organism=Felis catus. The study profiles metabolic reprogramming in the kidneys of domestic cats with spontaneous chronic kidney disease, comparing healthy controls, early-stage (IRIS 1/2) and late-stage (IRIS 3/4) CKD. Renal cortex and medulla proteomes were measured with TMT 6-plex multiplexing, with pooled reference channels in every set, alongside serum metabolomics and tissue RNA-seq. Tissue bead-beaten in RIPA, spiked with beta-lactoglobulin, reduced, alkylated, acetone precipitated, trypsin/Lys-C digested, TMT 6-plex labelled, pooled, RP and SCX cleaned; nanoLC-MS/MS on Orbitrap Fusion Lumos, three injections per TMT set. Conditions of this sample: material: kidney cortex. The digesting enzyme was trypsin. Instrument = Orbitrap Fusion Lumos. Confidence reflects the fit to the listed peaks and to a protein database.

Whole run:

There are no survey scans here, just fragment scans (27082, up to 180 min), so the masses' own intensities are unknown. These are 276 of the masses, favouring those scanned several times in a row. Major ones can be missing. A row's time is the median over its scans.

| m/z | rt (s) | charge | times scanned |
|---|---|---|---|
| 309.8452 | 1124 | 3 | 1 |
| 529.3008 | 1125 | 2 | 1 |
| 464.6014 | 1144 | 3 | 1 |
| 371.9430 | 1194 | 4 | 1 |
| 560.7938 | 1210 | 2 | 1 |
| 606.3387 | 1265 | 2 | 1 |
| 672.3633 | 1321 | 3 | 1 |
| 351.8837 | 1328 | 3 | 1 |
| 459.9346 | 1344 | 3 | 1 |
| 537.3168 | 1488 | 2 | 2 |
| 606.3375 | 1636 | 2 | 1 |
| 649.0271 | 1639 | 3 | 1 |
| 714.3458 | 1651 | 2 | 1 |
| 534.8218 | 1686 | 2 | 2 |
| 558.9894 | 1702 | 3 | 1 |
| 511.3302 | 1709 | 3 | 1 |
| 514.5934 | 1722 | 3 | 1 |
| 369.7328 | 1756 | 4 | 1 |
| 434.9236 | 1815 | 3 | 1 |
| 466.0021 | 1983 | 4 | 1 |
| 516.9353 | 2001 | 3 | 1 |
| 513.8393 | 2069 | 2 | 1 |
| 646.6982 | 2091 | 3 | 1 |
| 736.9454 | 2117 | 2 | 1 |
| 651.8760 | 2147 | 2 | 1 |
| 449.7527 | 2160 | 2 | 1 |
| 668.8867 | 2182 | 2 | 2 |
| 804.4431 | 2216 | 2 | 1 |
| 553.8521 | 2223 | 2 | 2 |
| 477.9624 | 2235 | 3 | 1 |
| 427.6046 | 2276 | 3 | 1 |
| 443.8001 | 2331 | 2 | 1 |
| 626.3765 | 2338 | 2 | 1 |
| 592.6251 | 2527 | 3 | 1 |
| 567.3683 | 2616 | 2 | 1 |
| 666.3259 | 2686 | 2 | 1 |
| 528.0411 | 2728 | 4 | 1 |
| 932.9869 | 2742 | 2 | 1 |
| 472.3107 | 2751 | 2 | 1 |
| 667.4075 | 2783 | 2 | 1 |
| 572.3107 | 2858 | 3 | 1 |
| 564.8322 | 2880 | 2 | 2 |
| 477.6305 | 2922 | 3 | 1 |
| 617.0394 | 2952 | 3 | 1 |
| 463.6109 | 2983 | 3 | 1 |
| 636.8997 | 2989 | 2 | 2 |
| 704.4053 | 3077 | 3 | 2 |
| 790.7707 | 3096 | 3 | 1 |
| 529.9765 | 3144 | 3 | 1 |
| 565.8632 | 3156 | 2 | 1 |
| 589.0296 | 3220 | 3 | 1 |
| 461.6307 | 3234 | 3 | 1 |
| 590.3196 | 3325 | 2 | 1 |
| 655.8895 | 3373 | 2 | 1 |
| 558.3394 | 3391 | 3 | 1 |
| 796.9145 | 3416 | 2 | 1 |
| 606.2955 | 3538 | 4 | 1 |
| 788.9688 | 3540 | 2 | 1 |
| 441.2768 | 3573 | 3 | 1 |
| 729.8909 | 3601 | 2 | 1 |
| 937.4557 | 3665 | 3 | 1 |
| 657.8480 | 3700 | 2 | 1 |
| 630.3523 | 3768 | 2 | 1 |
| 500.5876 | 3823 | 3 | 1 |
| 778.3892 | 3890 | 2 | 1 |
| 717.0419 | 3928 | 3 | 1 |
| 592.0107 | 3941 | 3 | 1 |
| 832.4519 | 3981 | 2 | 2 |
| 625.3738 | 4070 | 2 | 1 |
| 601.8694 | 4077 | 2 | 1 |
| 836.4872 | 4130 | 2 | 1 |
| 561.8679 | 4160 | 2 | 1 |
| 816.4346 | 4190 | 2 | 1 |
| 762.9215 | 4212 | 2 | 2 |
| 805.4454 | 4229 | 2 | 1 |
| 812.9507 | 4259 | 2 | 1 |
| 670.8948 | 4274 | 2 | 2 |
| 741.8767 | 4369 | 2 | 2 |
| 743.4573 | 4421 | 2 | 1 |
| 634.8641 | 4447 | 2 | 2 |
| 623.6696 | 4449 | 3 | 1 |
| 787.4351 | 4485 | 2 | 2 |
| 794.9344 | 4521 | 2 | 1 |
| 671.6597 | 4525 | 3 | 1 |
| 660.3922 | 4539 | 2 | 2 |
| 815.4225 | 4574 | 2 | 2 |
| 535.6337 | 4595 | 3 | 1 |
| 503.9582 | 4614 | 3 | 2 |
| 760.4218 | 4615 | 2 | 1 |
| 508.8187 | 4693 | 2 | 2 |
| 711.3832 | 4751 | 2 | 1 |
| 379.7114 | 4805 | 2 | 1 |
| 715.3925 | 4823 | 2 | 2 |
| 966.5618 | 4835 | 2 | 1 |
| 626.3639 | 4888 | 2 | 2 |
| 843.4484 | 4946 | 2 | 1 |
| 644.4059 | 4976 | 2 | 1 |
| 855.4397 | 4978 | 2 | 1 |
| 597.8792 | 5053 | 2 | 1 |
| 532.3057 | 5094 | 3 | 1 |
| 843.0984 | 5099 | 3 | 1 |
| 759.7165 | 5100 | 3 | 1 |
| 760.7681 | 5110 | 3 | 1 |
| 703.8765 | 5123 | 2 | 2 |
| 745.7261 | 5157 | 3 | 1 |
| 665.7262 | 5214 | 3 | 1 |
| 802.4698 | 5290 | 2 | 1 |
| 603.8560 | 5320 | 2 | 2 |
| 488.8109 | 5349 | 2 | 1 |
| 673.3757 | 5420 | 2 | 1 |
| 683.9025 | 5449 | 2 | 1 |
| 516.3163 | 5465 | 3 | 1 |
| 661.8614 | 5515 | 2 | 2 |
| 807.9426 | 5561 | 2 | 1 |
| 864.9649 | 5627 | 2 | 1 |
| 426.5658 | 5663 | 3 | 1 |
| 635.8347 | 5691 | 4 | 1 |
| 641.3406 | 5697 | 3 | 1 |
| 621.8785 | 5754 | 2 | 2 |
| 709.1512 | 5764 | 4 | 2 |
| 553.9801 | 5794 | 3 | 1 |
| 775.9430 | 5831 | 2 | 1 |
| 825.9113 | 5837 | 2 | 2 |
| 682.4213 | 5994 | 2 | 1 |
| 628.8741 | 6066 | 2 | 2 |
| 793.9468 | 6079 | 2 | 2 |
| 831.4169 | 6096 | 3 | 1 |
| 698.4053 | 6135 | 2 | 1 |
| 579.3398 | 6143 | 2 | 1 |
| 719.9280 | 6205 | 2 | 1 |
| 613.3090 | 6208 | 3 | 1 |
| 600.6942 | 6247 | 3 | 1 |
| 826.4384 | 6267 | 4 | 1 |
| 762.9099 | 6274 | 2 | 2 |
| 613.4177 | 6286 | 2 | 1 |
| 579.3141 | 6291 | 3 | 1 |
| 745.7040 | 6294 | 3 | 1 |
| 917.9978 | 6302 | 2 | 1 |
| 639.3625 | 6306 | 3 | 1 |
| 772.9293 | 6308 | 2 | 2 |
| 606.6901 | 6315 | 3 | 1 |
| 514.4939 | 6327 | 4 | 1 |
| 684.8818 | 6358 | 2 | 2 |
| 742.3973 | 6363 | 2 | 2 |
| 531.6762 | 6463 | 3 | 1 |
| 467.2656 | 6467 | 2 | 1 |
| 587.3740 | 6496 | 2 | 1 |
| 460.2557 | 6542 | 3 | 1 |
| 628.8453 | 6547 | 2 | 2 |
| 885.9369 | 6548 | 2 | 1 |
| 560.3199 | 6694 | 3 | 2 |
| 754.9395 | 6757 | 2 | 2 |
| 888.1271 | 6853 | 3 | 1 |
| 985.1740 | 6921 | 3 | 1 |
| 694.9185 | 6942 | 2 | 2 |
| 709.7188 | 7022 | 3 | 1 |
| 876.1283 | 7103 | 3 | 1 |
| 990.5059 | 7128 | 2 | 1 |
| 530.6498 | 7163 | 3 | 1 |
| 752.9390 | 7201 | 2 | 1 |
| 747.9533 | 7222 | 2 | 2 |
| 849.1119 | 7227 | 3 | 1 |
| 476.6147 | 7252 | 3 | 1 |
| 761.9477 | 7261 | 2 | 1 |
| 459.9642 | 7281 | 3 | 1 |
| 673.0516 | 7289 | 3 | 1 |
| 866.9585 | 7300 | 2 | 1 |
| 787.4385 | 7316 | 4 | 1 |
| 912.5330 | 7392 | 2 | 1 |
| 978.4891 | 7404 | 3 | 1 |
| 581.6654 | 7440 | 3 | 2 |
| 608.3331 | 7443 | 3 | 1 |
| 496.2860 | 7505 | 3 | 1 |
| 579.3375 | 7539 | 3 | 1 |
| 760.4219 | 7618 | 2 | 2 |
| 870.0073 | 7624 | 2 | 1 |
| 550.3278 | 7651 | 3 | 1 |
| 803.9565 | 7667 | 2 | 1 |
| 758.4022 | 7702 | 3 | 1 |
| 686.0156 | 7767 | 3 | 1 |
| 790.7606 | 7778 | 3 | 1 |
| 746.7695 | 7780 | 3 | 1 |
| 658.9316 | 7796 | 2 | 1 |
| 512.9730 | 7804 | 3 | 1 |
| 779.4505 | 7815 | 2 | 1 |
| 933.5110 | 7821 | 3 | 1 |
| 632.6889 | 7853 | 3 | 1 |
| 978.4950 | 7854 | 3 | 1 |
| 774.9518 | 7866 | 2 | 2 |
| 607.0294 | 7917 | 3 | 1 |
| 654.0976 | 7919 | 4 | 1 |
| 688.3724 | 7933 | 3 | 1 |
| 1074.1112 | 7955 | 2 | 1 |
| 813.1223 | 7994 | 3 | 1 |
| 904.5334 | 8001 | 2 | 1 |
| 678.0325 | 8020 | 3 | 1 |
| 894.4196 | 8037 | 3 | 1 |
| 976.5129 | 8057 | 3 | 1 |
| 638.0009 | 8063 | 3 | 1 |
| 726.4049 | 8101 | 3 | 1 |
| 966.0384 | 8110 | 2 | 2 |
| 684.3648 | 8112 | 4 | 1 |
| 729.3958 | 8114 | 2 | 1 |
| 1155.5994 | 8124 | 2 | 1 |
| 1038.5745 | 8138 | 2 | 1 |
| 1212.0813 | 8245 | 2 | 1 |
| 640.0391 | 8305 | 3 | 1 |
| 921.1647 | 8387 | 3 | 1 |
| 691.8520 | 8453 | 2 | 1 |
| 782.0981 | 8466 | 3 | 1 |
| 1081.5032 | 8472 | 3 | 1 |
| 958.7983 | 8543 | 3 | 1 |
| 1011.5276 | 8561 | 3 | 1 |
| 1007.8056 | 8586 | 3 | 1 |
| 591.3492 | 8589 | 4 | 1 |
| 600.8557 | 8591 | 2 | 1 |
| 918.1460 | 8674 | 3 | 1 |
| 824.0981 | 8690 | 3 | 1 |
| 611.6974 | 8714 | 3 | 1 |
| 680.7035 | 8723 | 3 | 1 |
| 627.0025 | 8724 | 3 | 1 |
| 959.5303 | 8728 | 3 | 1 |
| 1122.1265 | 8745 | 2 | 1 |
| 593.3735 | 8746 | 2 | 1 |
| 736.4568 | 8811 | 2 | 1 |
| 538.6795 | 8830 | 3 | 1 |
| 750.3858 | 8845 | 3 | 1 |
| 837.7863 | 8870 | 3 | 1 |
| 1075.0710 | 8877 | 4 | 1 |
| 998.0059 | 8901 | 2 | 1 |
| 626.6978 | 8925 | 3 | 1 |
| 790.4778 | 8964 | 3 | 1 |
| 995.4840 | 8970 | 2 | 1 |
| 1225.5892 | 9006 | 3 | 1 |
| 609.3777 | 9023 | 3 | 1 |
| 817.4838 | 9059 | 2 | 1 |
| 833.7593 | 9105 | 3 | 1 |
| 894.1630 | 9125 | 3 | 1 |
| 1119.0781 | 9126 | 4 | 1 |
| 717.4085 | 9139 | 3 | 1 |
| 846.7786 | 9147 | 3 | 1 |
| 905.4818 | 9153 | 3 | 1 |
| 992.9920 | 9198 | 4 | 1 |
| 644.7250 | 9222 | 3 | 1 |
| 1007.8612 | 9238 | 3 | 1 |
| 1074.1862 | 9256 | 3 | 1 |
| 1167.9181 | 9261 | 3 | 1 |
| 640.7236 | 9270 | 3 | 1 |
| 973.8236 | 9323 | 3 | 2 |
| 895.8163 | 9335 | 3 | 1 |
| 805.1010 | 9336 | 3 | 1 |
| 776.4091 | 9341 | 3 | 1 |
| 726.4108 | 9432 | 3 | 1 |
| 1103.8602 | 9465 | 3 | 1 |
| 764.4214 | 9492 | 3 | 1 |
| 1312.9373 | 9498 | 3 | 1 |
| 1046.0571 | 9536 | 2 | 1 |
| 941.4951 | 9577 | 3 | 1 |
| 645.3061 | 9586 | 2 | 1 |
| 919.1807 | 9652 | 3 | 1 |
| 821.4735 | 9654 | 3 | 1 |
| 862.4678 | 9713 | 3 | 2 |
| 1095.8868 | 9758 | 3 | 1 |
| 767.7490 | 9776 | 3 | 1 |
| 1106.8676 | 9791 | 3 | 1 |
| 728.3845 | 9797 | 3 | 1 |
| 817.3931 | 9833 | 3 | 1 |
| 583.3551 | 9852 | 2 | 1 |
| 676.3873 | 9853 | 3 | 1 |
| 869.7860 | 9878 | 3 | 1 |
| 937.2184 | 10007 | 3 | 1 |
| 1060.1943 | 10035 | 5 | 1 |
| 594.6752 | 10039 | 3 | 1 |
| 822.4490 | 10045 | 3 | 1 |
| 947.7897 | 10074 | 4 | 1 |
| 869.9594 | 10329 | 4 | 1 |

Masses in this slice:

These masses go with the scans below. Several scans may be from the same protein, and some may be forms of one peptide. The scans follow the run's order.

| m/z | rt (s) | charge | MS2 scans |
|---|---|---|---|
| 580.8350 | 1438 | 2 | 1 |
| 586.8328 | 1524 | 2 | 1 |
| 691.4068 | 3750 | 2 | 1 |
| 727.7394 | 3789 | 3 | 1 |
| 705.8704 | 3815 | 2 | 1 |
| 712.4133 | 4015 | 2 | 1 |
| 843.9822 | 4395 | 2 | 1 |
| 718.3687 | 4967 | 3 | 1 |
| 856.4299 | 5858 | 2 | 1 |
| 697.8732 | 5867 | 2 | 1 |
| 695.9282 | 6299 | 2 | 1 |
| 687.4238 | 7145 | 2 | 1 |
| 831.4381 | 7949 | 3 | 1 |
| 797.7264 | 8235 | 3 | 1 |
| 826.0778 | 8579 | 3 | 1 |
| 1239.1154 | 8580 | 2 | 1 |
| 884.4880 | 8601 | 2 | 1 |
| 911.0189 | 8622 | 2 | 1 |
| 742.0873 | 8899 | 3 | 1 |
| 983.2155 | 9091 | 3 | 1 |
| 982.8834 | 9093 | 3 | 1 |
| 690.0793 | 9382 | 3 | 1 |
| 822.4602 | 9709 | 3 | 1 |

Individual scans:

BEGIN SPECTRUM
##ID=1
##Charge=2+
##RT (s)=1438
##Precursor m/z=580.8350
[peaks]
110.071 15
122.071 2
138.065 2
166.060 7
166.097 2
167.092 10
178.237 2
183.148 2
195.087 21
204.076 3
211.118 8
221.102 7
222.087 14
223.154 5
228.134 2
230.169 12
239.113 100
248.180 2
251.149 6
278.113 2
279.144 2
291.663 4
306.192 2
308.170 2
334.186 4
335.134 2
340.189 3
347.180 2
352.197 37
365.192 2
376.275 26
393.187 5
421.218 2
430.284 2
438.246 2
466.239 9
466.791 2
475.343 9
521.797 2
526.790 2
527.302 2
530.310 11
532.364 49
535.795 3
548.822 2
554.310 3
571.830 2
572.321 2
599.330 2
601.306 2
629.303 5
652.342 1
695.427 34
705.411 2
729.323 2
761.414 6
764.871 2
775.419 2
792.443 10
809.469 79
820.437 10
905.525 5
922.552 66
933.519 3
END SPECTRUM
ID: no confident match

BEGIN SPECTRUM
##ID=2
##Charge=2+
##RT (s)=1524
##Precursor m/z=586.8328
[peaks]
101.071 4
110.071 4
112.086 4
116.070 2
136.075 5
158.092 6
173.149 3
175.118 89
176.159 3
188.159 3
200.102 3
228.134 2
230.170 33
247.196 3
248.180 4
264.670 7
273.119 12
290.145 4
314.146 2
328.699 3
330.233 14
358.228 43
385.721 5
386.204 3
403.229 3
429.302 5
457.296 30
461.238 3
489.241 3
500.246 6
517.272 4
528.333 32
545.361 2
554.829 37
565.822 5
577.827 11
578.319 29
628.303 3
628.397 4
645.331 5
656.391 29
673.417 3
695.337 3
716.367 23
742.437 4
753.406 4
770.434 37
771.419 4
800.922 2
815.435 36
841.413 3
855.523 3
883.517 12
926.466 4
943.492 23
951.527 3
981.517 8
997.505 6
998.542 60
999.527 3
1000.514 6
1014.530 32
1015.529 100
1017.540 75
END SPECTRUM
ID: (+229.16)-QVAQNLDR
Conf.: confident
From: Multifunctional fusion protein (ALDH4A1, A0ABI7YPM2)
Annotated peaks: y1 at 175.118; y2 at 290.145; y3 at 403.229; y4 at 517.272; y5 at 645.331; y6 at 716.367; y7 at 815.435; b1 at 358.228; b2 at 457.296; b3 at 528.333; b4 at 656.391; b5 at 770.434; b6 at 883.517; b7 at 998.542; y1-NH3 at 158.092; y2-NH3 at 273.119; y3-NH3 at 386.204; y4-NH3 at 500.246; y5-NH3 at 628.303; b5-NH3 at 753.406; b7-NH3 at 981.517; a1 at 330.233; a2 at 429.302; a4 at 628.397; a5 at 742.437; a6 at 855.523; prec-H2O++ at 577.827; prec-NH3++ at 578.319; AQ internal at 200.102; NL internal at 228.134; AQN internal at 314.146; immonium Q at 101.071; immonium R-NH3 at 112.086; whole tag at 230.170

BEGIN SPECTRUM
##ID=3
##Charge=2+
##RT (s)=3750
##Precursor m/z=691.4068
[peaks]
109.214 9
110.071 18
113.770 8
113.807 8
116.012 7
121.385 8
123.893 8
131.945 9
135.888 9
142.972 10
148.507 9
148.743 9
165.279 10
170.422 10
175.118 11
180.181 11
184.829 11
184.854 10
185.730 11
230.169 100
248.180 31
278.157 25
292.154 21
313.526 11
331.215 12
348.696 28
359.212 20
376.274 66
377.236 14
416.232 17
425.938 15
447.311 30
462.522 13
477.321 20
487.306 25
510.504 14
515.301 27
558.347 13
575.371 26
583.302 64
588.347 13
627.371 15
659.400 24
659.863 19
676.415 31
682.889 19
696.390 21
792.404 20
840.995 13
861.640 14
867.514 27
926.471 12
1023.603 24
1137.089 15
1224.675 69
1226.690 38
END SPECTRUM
ID: (+229.16)-EGVYNLTK(+229.16)
Conf.: confident
From: Peroxisomal trans-2-enoyl-CoA reductase (PECR, A0ABI7YJL4)
Annotated peaks: y1 at 376.274; y2 at 477.321; y5 at 867.514; y7 at 1023.603; b1 at 359.212; b2 at 416.232; b3 at 515.301; b5 at 792.404; a1 at 331.215; a3 at 487.306; prec-NH3++ at 682.889; whole tag at 230.169

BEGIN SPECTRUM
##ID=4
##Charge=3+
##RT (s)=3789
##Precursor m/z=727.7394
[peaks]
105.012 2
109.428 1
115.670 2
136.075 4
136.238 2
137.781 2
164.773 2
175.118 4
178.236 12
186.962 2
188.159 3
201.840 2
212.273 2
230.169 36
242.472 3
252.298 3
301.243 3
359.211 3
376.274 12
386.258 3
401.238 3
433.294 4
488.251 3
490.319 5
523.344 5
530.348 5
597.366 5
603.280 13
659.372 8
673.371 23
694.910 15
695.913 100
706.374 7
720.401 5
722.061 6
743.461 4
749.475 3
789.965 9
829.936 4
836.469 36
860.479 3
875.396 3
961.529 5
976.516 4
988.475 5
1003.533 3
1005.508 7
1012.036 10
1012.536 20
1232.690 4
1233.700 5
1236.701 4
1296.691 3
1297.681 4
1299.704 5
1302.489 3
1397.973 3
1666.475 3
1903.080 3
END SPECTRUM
ID: (+229.16)-EEDSANLK(+229.16)PSEFK(+229.16)
Conf.: confident
From: CD2 associated protein (CD2AP, A0ABI7XU00)
Annotated peaks: y1 at 376.274; y2 at 523.344; y5 at 836.469; y6++ at 597.366; y10++ at 789.965; b1 at 359.211; b2 at 488.251; b3 at 603.280; b6 at 875.396; b7 at 988.475; b8++ at 673.371; b11++ at 829.936; prec-NH3+++ at 722.061; whole tag at 230.169

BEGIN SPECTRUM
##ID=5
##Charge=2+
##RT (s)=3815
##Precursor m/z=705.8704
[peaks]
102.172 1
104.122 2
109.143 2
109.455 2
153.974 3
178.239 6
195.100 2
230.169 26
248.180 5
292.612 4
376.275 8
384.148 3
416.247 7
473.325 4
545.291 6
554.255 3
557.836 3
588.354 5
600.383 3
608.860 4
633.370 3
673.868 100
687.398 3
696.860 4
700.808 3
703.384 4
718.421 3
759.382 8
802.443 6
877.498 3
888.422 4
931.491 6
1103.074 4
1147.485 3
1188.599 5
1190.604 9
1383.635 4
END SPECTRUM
ID: (+229.16)-WEVDEM(+15.99)K(+229.16)
Conf.: fairly confident
From: Calnexin (CANX, A0ABI7ZKC6)
Annotated peaks: y1 at 376.275; b1 at 416.247; b2 at 545.291; b4 at 759.382; b5 at 888.422; y3-CH4SO at 588.354; y5-CH4SO at 802.443; y6-CH4SO at 931.491; prec-CH4SO++ at 673.868; prec-H2O++ at 696.860; whole tag at 230.169

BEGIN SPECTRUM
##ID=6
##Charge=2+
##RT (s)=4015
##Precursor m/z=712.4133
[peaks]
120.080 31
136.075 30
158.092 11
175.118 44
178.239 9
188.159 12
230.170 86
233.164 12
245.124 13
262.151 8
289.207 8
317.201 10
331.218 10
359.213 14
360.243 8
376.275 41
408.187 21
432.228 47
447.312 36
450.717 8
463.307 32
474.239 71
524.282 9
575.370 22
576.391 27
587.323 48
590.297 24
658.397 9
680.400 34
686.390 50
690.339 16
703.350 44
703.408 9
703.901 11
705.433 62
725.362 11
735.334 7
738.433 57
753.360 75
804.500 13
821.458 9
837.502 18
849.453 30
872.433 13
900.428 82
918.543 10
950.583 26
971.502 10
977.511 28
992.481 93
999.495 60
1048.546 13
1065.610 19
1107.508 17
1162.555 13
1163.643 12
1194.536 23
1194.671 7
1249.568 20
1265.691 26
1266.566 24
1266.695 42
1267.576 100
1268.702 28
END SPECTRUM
ID: (+229.16)-EDLVYQAK(+229.16)
Conf.: confident
From: 14-3-3 domain-containing protein (YWHAE, A0ABI8AMK1)
Annotated peaks: y1 at 376.275; y2 at 447.312; y3 at 575.370; y4 at 738.433; y5 at 837.502; y6 at 950.583; y7 at 1065.610; b1 at 359.213; b2 at 474.239; b3 at 587.323; b4 at 686.390; b5 at 849.453; b6 at 977.511; b7 at 1048.546; a1 at 331.218; a4 at 658.397; a5 at 821.458; prec-H2O++ at 703.408; prec-NH3++ at 703.901; immonium Y at 136.075; whole tag at 230.170

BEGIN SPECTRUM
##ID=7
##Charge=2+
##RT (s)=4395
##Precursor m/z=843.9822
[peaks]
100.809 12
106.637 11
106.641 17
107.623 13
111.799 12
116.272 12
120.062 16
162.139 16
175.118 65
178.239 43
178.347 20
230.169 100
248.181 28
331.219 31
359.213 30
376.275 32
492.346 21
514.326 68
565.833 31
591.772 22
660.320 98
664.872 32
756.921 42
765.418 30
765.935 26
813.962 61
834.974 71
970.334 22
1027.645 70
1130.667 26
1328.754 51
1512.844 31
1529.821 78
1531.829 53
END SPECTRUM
ID: (+229.16)-EWDLK(+229.16)PVADR
Conf.: fairly confident
From: Multifunctional fusion protein (ALDH4A1, A0ABI7YPM2)
Annotated peaks: y1 at 175.118; y7 at 1027.645; y7++ at 514.326; y9 at 1328.754; y9++ at 664.872; b1 at 359.213; b3 at 660.320; b5 at 1130.667; b5++ at 565.833; b9 at 1512.844; b9++ at 756.921; a1 at 331.219; prec-H2O++ at 834.974; whole tag at 230.169

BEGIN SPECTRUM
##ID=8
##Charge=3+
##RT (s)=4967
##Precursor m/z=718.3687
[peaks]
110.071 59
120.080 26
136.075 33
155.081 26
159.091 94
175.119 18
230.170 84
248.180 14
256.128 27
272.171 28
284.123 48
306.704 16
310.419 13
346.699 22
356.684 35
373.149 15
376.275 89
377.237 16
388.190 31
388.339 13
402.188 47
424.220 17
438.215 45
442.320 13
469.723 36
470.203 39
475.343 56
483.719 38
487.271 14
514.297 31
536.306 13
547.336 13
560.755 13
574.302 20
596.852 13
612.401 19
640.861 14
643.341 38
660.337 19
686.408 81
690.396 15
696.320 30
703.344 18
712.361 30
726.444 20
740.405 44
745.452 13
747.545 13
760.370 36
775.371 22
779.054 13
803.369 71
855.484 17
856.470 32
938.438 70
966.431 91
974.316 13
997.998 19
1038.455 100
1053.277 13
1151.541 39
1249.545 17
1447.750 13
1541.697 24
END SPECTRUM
ID: (+229.16)-QESEGYDLFENHVK(+229.16)
Conf.: confident
From: Vacuolar protein sorting 13 homolog C (VPS13C, A0ABI7ZRU8)
Annotated peaks: y1 at 376.275; y2 at 475.343; y3 at 612.401; y3++ at 306.704; y4 at 726.444; y5 at 855.484; b2 at 487.271; b3 at 574.302; b4 at 703.344; b5 at 760.370; b7 at 1038.455; b8 at 1151.541; b11 at 1541.697; prec-H2O+++ at 712.361; immonium H at 110.071; immonium F at 120.080; immonium Y at 136.075; whole tag at 230.170

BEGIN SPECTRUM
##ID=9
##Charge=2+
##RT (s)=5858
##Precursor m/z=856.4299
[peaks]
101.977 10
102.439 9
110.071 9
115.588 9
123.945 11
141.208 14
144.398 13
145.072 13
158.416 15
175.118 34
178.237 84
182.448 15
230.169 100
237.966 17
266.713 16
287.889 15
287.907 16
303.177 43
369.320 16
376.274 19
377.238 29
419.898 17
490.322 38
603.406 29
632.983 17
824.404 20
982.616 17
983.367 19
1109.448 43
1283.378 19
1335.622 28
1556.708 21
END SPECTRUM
ID: (+229.16)-FLLAC(+57.02)ETESEQR
Conf.: fairly confident
From: ArfGAP with dual PH domains 1 (ADAP1, A0ABI7W9W0)
Annotated peaks: y1 at 175.118; y2 at 303.177; y9 at 1109.448; y11 at 1335.622; b1 at 377.238; b2 at 490.322; b3 at 603.406; whole tag at 230.169

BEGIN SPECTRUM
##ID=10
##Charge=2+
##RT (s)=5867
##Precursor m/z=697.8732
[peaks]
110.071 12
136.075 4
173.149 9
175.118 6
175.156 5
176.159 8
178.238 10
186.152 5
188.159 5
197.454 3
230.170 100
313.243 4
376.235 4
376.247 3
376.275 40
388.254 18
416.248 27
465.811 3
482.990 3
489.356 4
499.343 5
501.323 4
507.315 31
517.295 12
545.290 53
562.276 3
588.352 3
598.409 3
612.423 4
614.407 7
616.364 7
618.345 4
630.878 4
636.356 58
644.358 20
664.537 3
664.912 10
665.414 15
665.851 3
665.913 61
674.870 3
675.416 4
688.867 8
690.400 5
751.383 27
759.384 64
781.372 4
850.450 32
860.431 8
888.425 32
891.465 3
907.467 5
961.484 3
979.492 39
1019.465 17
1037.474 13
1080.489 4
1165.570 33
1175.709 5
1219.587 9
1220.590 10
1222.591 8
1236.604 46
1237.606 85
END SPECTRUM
Compared with scan 5, the neutral mass is about 15.99 Da lighter. Shared peaks include scan 5's b1, b2, b4, b5 and y1.
ID: (+229.16)-WEVDEMK(+229.16)
Conf.: confident
From: Calnexin (CANX, A0ABI7ZKC6)
Annotated peaks: y1 at 376.275; y2 at 507.315; y3 at 636.356; y4 at 751.383; y5 at 850.450; y6 at 979.492; b1 at 416.248; b2 at 545.290; b3 at 644.358; b4 at 759.384; b5 at 888.425; b6 at 1019.465; y3-H2O at 618.345; y6-H2O at 961.484; a1 at 388.254; a2 at 517.295; a3 at 616.364; a5 at 860.431; prec-H2O++ at 688.867; whole tag at 230.170

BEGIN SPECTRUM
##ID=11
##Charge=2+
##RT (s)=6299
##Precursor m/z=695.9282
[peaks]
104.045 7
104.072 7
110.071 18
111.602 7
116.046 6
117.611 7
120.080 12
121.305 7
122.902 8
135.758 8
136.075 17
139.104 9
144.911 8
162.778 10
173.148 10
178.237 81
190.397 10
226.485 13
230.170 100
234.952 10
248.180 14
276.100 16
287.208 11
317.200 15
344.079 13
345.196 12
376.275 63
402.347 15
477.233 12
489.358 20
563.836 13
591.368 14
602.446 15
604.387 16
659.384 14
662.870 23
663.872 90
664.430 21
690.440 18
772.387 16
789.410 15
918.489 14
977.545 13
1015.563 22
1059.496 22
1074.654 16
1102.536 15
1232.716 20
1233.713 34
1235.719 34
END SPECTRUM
ID: (+229.16)-SC(+57.02)LAAGLLK(+229.16)
Conf.: confident
From: Peroxisomal trans-2-enoyl-CoA reductase (PECR, A0ABI7YJL4)
Annotated peaks: y1 at 376.275; y2 at 489.358; y3 at 602.446; y8 at 1074.654; b1 at 317.200; b2 at 477.233; b6 at 789.410; whole tag at 230.170

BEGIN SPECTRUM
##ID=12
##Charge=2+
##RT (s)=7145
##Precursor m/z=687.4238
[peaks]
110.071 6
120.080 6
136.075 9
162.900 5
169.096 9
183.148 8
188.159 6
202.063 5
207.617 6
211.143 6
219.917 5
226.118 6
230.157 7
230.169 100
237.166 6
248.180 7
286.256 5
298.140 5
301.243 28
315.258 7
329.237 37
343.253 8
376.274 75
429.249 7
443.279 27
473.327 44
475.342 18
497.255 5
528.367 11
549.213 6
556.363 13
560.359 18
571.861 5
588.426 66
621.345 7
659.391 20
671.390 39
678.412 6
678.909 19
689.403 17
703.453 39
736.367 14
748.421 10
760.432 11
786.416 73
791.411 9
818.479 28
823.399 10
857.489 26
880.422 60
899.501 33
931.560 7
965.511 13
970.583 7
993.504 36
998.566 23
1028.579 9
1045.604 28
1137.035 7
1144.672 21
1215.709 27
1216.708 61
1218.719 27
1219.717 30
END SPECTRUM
ID: (+229.16)-VNIDDLVK(+229.16)
Conf.: confident
From: Mitochondrial proton/calcium exchanger protein (LETM1, A0ABI7YK53)
Annotated peaks: y1 at 376.274; y2 at 475.342; y3 at 588.426; y4 at 703.453; y5 at 818.479; y6 at 931.560; y7 at 1045.604; b1 at 329.237; b2 at 443.279; b3 at 556.363; b4 at 671.390; b5 at 786.416; b6 at 899.501; b7 at 998.566; y7-NH3 at 1028.579; a1 at 301.243; a3 at 528.367; prec-H2O++ at 678.412; prec-NH3++ at 678.909; whole tag at 230.169

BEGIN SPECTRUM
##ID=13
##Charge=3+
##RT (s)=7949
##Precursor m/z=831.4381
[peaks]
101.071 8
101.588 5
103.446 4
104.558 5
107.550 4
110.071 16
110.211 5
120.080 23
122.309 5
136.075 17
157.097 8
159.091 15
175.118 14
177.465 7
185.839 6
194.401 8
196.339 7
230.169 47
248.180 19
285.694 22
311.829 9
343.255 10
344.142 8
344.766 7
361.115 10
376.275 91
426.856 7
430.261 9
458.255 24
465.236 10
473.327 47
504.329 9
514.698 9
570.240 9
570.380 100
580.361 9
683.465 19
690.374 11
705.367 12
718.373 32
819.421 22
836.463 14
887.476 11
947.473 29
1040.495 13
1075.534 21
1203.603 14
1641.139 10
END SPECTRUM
ID: (+229.16)-NNPYTQQQN(+0.98)GTFWLPPK(+229.16)
Conf.: fairly confident
From: NAD(+) diphosphatase (NUDT13, A0ABI7ZQ66)
Annotated peaks: y1 at 376.275; y2 at 473.327; y3 at 570.380; y3++ at 285.694; y4 at 683.465; b2 at 458.255; b4 at 718.373; b5 at 819.421; b6 at 947.473; b7 at 1075.534; b8 at 1203.603; a2 at 430.261; a4 at 690.374; immonium Q at 101.071; immonium F at 120.080; immonium Y at 136.075; immonium W at 159.091; whole tag at 230.169

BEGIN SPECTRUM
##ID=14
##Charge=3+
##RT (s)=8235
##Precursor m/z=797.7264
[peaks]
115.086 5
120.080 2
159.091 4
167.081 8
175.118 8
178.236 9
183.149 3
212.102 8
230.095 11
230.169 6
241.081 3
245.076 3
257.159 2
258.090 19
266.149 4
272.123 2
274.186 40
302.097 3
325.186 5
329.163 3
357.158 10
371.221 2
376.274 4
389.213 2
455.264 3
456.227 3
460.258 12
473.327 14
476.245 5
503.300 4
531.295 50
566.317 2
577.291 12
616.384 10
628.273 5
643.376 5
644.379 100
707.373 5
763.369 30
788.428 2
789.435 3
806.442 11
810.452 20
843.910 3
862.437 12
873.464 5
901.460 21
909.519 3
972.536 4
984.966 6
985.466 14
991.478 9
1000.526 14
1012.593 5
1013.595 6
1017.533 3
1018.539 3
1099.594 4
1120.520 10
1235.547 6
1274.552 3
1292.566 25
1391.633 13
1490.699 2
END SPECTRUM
ID: (+229.16)-TEAIPC(+57.02)VVGDEEVWTSDVR
Conf.: confident
From: Multifunctional fusion protein (ALDH4A1, A0ABI7YPM2)
Annotated peaks: y1 at 175.118; y2 at 274.186; y3 at 389.213; y4 at 476.245; y5 at 577.291; y6 at 763.369; y7 at 862.437; y8 at 991.478; y9 at 1120.520; y10 at 1235.547; y11 at 1292.566; y12 at 1391.633; y13 at 1490.699; b2 at 460.258; b3 at 531.295; b4 at 644.379; b6 at 901.460; b7 at 1000.526; b8 at 1099.594; y2-NH3 at 257.159; y11-H2O at 1274.552; a3 at 503.300; a4 at 616.384; a6 at 873.464; a7 at 972.536; PC(+57.02)-CO internal at 230.095; DE internal at 245.076; PC(+57.02) internal at 258.090; VGD internal at 272.123; GDE internal at 302.097; PC(+57.02)V internal at 357.158; PC(+57.02)VV internal at 456.227; PC(+57.02)VVGD internal at 628.273; immonium W at 159.091; whole tag at 230.169

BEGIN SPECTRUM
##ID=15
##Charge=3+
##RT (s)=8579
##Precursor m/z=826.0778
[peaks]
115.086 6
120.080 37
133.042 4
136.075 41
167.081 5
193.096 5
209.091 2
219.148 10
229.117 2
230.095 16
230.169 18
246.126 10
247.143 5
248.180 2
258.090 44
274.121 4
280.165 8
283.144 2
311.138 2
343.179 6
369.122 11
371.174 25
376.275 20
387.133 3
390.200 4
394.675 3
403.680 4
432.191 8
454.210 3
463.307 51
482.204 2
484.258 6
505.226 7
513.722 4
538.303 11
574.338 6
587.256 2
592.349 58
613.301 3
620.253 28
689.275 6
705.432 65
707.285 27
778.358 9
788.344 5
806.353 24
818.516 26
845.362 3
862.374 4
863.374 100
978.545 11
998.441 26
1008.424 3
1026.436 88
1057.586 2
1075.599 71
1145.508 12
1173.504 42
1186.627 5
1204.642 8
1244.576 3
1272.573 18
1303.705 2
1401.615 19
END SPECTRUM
ID: (+229.16)-C(+57.02)DDSVGYFVEPC(+57.02)IIESK(+229.16)
Conf.: confident
From: Multifunctional fusion protein (ALDH4A1, A0ABI7YPM2)
Annotated peaks: y1 at 376.275; y2 at 463.307; y3 at 592.349; y4 at 705.432; y5 at 818.516; y6 at 978.545; y7 at 1075.599; y7++ at 538.303; y8 at 1204.642; y9 at 1303.705; b1 at 390.200; b2 at 505.226; b3 at 620.253; b4 at 707.285; b5 at 806.353; b6 at 863.374; b7 at 1026.436; b8 at 1173.504; b9 at 1272.573; b10 at 1401.615; y3-H2O at 574.338; y7-H2O at 1057.586; y8-H2O at 1186.627; b4-H2O at 689.275; b5-H2O at 788.344; b6-H2O at 845.362; b7-H2O at 1008.424; a5 at 778.358; a7 at 998.441; a8 at 1145.508; a9 at 1244.576; FV-CO internal at 219.148; VE internal at 229.117; PC(+57.02)-CO internal at 230.095; C(+57.02)I-CO internal at 246.126; FV internal at 247.143; PC(+57.02) internal at 258.090; C(+57.02)I internal at 274.121; YF-CO internal at 283.144; YF internal at 311.138; EPC(+57.02)-H2O internal at 369.122; PC(+57.02)I internal at 371.174; EPC(+57.02) internal at 387.133; PC(+57.02)II internal at 484.258; PC(+57.02)IIE internal at 613.301; immonium F at 120.080; immonium C(cam) at 133.042; immonium Y at 136.075; whole tag at 230.169

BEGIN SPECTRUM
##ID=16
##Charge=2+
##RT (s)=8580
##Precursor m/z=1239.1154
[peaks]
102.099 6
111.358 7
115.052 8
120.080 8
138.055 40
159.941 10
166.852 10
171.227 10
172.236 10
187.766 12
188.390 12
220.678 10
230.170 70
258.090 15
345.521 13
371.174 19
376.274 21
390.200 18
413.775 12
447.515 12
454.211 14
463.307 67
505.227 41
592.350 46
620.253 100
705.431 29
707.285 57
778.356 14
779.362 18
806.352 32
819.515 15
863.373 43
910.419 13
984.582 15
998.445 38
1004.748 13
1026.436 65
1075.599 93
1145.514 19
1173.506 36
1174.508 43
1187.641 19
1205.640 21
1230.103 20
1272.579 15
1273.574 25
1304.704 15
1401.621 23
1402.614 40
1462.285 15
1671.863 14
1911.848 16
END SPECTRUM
ID: (+229.16)-C(+57.02)DDSVGYFVEPC(+57.02)IIESK(+229.16) isolated at M+1
Conf.: confident
From: Multifunctional fusion protein (ALDH4A1, A0ABI7YPM2)
Annotated peaks: y1 at 376.274; y2 at 463.307; y3 at 592.350; y4 at 705.431; y7 at 1075.599; b1 at 390.200; b2 at 505.227; b3 at 620.253; b4 at 707.285; b5 at 806.352; b6 at 863.373; b7 at 1026.436; b8 at 1173.506; b9 at 1272.579; b10 at 1401.621; a5 at 778.356; a7 at 998.445; a8 at 1145.514; prec-NH3++ at 1230.103; PC(+57.02) internal at 258.090; PC(+57.02)I internal at 371.174; immonium F at 120.080; whole tag at 230.170; a5 M+1 at 779.362; b8 M+1 at 1174.508; b9 M+1 at 1273.574; b10 M+1 at 1402.614

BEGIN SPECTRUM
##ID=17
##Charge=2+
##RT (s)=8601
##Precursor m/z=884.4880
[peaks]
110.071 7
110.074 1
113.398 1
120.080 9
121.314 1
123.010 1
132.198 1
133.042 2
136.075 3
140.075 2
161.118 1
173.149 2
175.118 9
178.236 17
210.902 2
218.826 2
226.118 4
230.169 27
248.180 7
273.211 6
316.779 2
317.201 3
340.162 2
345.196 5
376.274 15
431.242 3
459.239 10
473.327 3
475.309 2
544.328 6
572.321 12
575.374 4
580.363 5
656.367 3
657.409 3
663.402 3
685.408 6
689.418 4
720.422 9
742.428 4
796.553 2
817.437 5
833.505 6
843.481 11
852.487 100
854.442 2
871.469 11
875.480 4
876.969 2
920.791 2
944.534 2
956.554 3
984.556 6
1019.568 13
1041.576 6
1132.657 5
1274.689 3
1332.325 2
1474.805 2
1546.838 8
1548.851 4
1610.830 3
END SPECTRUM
ID: (+229.16)-DNLLGELGM(+15.99)GFK(+229.16)
Conf.: confident
From: short-chain acyl-CoA dehydrogenase (ACADS, A0ABI7YVR7)
Annotated peaks: y1 at 376.274; y3 at 580.363; b1 at 345.196; b2 at 459.239; b3 at 572.321; b4 at 685.408; b5 at 742.428; b6 at 871.469; b7 at 984.556; b8 at 1041.576; y4-CH4SO at 663.402; y5-CH4SO at 720.422; y6-CH4SO at 833.505; y8-CH4SO at 1019.568; y9-CH4SO at 1132.657; b6-NH3 at 854.442; a1 at 317.201; a2 at 431.242; a3 at 544.328; a4 at 657.409; a7 at 956.554; prec-CH4SO++ at 852.487; prec-H2O++ at 875.480; immonium F at 120.080; whole tag at 230.169

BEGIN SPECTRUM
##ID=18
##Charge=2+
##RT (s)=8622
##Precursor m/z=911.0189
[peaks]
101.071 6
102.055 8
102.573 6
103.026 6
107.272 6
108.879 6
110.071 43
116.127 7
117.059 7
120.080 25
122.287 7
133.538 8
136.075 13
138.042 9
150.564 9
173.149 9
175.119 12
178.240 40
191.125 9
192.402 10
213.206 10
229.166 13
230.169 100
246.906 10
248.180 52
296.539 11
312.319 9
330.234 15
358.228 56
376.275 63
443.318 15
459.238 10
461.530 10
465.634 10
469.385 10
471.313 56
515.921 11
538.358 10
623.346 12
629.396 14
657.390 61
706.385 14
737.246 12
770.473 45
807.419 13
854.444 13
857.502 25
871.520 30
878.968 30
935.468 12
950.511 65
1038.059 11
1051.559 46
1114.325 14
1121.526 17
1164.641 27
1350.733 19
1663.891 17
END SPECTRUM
ID: (+229.16)-QLWITPFTGGDK(+229.16)
Conf.: confident
From: short-chain acyl-CoA dehydrogenase (ACADS, A0ABI7YVR7)
Annotated peaks: y1 at 376.275; y5 at 706.385; y7 at 950.511; y8 at 1051.559; y9 at 1164.641; y10 at 1350.733; b1 at 358.228; b2 at 471.313; b3 at 657.390; b4 at 770.473; b5 at 871.520; a1 at 330.234; a2 at 443.318; a3 at 629.396; immonium Q at 101.071; immonium F at 120.080; whole tag at 230.169

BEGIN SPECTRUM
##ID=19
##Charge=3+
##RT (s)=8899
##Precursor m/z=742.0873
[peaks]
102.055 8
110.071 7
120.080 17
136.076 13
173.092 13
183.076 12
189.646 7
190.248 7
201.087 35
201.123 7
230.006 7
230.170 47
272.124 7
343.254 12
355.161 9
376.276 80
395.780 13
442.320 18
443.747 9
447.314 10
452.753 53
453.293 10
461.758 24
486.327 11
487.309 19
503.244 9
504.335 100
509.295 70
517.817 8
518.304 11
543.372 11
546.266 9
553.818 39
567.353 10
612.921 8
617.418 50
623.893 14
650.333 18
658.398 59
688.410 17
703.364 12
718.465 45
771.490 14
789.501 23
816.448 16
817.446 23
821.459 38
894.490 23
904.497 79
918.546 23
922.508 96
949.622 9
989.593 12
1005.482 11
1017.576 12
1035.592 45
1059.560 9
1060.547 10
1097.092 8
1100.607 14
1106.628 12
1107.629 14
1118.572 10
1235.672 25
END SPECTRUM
ID: (+229.16)-IVTDYTLAEAEATLQK(+229.16)
Conf.: confident
From: PDZ domain-containing protein (USH1C, A0ABI7XVH8)
Annotated peaks: y1 at 376.276; y2 at 504.335; y3 at 617.418; y4 at 718.465; y5 at 789.501; y6 at 918.546; b1 at 343.254; b2 at 442.320; b3 at 543.372; b4 at 658.398; b5 at 821.459; b6 at 922.508; b7 at 1035.592; b8 at 1106.628; b9 at 1235.672; y2-H2O at 486.327; y2-NH3 at 487.309; y5-H2O at 771.490; y8-H2O at 1100.607; b6-H2O at 904.497; b7-H2O at 1017.576; AT internal at 173.092; AE-H2O internal at 183.076; AE internal at 201.087; VT internal at 201.123; AEA internal at 272.124; immonium E at 102.055; immonium Y at 136.076; whole tag at 230.170; b8 M+1 at 1107.629

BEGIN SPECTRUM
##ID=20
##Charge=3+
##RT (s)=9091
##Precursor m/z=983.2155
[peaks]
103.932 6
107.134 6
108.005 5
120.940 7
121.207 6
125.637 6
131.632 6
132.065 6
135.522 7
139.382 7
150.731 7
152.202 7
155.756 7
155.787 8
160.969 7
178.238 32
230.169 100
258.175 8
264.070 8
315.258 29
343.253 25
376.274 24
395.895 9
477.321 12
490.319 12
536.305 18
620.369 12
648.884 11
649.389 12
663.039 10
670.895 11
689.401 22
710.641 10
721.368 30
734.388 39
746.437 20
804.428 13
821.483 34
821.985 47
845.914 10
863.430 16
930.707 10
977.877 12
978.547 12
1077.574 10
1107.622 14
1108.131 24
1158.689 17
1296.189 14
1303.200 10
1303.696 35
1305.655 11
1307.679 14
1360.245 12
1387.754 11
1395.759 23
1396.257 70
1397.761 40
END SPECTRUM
ID: (+229.16)-LFEDELTLDNLTRPQLVALC(+57.02)K(+229.16) isolated at M+1
Conf.: tentative
Other possibilities: (+229.16)-LFEDELTLDNLTRPQ(+0.98)LVALC(+57.02)K(+229.16) - doubtful; (+229.16)-LFEDELTLDN(+0.98)LTRPQLVALC(+57.02)K(+229.16) - doubtful
From: Mitochondrial proton/calcium exchanger protein (LETM1, A0ABI7YK53)
Annotated peaks (best match): y1 at 376.274; y2 at 536.305; y3 at 649.389; y12++ at 821.483; b1 at 343.253; b2 at 490.319; b4 at 734.388; b5 at 863.430; b7 at 1077.574; y9-NH3++ at 648.884; a1 at 315.258; whole tag at 230.169; y12++ M+1 at 821.985

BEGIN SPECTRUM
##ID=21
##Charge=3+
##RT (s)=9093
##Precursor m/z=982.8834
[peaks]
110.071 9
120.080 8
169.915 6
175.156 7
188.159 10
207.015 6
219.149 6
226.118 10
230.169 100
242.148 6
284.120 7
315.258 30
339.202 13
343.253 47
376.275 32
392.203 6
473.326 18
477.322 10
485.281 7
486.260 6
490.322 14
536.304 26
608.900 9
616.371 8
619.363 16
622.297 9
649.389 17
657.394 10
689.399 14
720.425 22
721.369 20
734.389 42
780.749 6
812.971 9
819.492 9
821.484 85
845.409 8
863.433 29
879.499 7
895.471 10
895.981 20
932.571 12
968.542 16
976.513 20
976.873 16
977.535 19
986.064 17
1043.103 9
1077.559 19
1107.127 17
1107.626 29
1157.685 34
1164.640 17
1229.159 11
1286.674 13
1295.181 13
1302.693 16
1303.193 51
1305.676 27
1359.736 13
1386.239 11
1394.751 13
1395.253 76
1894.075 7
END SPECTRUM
ID: (+229.16)-LFEDELTLDNLTRPQLVALC(+57.02)K(+229.16)
Conf.: confident
From: Mitochondrial proton/calcium exchanger protein (LETM1, A0ABI7YK53)
Annotated peaks: y1 at 376.275; y2 at 536.304; y3 at 649.389; y4 at 720.425; y5 at 819.492; y6 at 932.571; y8 at 1157.685; y9++ at 657.394; y12++ at 821.484; y15++ at 986.064; y17++ at 1107.127; y18++ at 1164.640; y19++ at 1229.159; y20++ at 1302.693; b1 at 343.253; b2 at 490.322; b3 at 619.363; b4 at 734.389; b5 at 863.433; b6 at 976.513; b7 at 1077.559; b9 at 1305.676; b13++ at 895.471; y12-NH3++ at 812.971; a1 at 315.258; prec-H2O+++ at 976.873; PQ internal at 226.118; QL internal at 242.148; PQL internal at 339.202; NLTR internal at 485.281; immonium F at 120.080; whole tag at 230.169; y17++ M+1 at 1107.626

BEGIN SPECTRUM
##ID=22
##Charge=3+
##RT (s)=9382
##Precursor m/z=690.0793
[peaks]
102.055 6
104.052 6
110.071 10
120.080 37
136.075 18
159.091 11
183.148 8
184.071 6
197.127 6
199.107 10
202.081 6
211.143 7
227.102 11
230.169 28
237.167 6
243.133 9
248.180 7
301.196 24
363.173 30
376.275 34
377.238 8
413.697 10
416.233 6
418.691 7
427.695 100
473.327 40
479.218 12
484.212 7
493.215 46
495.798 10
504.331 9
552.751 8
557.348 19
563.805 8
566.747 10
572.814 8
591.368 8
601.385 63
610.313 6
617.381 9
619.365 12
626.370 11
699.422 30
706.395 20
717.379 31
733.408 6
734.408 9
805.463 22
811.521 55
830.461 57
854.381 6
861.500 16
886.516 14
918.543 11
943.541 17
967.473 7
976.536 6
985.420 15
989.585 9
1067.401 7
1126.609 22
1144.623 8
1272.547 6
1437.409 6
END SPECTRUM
ID: (+229.16)-DVLC(+57.02)LINSIPLPQK(+229.16)
Conf.: confident
From: Vacuolar protein sorting 13 homolog C (VPS13C, A0ABI7ZRU8)
Annotated peaks: y1 at 376.275; y2 at 504.331; y3 at 601.385; y3++ at 301.196; y5 at 811.521; b3 at 557.348; b4 at 717.379; b5 at 830.461; b6 at 943.541; b8 at 1144.623; b8-H2O at 1126.609; whole tag at 230.169

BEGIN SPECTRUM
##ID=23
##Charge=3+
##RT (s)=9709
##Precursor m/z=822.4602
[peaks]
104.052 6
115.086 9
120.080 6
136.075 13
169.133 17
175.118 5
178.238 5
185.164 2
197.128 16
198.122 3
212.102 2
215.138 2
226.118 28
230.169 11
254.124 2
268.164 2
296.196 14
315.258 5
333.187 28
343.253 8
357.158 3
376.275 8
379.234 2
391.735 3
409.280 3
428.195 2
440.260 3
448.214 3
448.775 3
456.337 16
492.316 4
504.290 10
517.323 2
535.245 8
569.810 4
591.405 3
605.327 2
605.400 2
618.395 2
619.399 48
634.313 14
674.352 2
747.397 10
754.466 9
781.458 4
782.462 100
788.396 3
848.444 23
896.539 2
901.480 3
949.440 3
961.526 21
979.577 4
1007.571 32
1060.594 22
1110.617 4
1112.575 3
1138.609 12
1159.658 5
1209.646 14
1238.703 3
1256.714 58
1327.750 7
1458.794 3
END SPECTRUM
ID: (+229.16)-IIYYPQMAPVVITLVSDGTR
Conf.: confident
From: NAD(+) diphosphatase (NUDT13, A0ABI7ZQ66)
Annotated peaks: y1 at 175.118; y3 at 333.187; y4 at 448.214; y5 at 535.245; y6 at 634.313; y7 at 747.397; y8 at 848.444; y9 at 961.526; y10 at 1060.594; y11 at 1159.658; y12 at 1256.714; y13 at 1327.750; y14 at 1458.794; b1 at 343.253; b2 at 456.337; b3 at 619.399; b4 at 782.462; b6 at 1007.571; b7 at 1138.609; b8 at 1209.646; y12-H2O at 1238.703; a1 at 315.258; a3 at 591.405; a4 at 754.466; a6 at 979.577; a7 at 1110.617; PV-CO internal at 169.133; PV internal at 197.128; PQ-CO internal at 198.122; IT internal at 215.138; PQ internal at 226.118; APV internal at 268.164; PVV internal at 296.196; PQM internal at 357.158; PVVI internal at 409.280; PQMA internal at 428.195; immonium M at 104.052; immonium Y at 136.075; whole tag at 230.169

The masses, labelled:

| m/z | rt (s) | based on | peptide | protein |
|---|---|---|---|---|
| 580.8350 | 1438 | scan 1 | unknown | - |
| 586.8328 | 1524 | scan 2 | (+229.16)-QVAQNLDR | ALDH4A1 |
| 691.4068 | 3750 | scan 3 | (+229.16)-EGVYNLTK(+229.16) | PECR |
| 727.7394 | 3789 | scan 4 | (+229.16)-EEDSANLK(+229.16)PSEFK(+229.16) | CD2AP |
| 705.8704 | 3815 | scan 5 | (+229.16)-WEVDEM(+15.99)K(+229.16) | CANX |
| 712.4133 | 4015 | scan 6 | (+229.16)-EDLVYQAK(+229.16) | YWHAE |
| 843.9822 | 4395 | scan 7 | (+229.16)-EWDLK(+229.16)PVADR | ALDH4A1 |
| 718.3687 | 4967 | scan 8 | (+229.16)-QESEGYDLFENHVK(+229.16) | VPS13C |
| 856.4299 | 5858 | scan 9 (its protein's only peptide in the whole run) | (+229.16)-FLLAC(+57.02)ETESEQR | ADAP1 (rests on one peptide) |
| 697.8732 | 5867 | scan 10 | (+229.16)-WEVDEMK(+229.16) | CANX |
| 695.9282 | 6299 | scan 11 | (+229.16)-SC(+57.02)LAAGLLK(+229.16) | PECR |
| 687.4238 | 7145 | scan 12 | (+229.16)-VNIDDLVK(+229.16) | LETM1 |
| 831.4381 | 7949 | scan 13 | (+229.16)-NNPYTQQQN(+0.98)GTFWLPPK(+229.16) | NUDT13 |
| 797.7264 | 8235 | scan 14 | (+229.16)-TEAIPC(+57.02)VVGDEEVWTSDVR | ALDH4A1 |
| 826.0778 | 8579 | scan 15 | (+229.16)-C(+57.02)DDSVGYFVEPC(+57.02)IIESK(+229.16) | ALDH4A1 |
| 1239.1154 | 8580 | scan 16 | (+229.16)-C(+57.02)DDSVGYFVEPC(+57.02)IIESK(+229.16) isolated at M+1 | ALDH4A1 |
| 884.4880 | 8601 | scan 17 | (+229.16)-DNLLGELGM(+15.99)GFK(+229.16) | ACADS |
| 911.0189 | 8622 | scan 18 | (+229.16)-QLWITPFTGGDK(+229.16) | ACADS |
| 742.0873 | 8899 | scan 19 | (+229.16)-IVTDYTLAEAEATLQK(+229.16) | USH1C |
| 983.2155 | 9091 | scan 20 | (+229.16)-LFEDELTLDNLTRPQLVALC(+57.02)K(+229.16) isolated at M+1 (modification uncertain) | LETM1 |
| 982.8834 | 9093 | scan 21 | (+229.16)-LFEDELTLDNLTRPQLVALC(+57.02)K(+229.16) | LETM1 |
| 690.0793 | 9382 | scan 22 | (+229.16)-DVLC(+57.02)LINSIPLPQK(+229.16) | VPS13C |
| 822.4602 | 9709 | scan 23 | (+229.16)-IIYYPQMAPVVITLVSDGTR | NUDT13 |

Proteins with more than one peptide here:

- Scans 2, 7, 14, 15 and 16: 4 peptides of Multifunctional fusion protein (ALDH4A1, A0ABI7YPM2). These scans cover residues 61-79, 115-124, 297-304 and 421-437 of its 607 residues.
- Scans 3 and 11: 2 peptides of Peroxisomal trans-2-enoyl-CoA reductase (PECR, A0ABI7YJL4). These scans cover residues 9-17 and 176-183 of its 309 residues.
- Scans 8 and 22: 2 peptides of Vacuolar protein sorting 13 homolog C (VPS13C, A0ABI7ZRU8). These scans cover residues 802-815 and 3590-3603 of its 3730 residues.
- Scans 12, 20 and 21: 2 peptides of Mitochondrial proton/calcium exchanger protein (LETM1, A0ABI7YK53). These scans cover residues 310-330 and 683-690 of its 805 residues.
- Scans 13 and 23: 2 peptides of NAD(+) diphosphatase (NUDT13, A0ABI7ZQ66). These scans cover residues 192-211 and 312-328 of its 350 residues.
- Scans 17 and 18: 2 peptides of short-chain acyl-CoA dehydrogenase (ACADS, A0ABI7YVR7). These scans cover residues 137-148 and 251-262 of its 412 residues.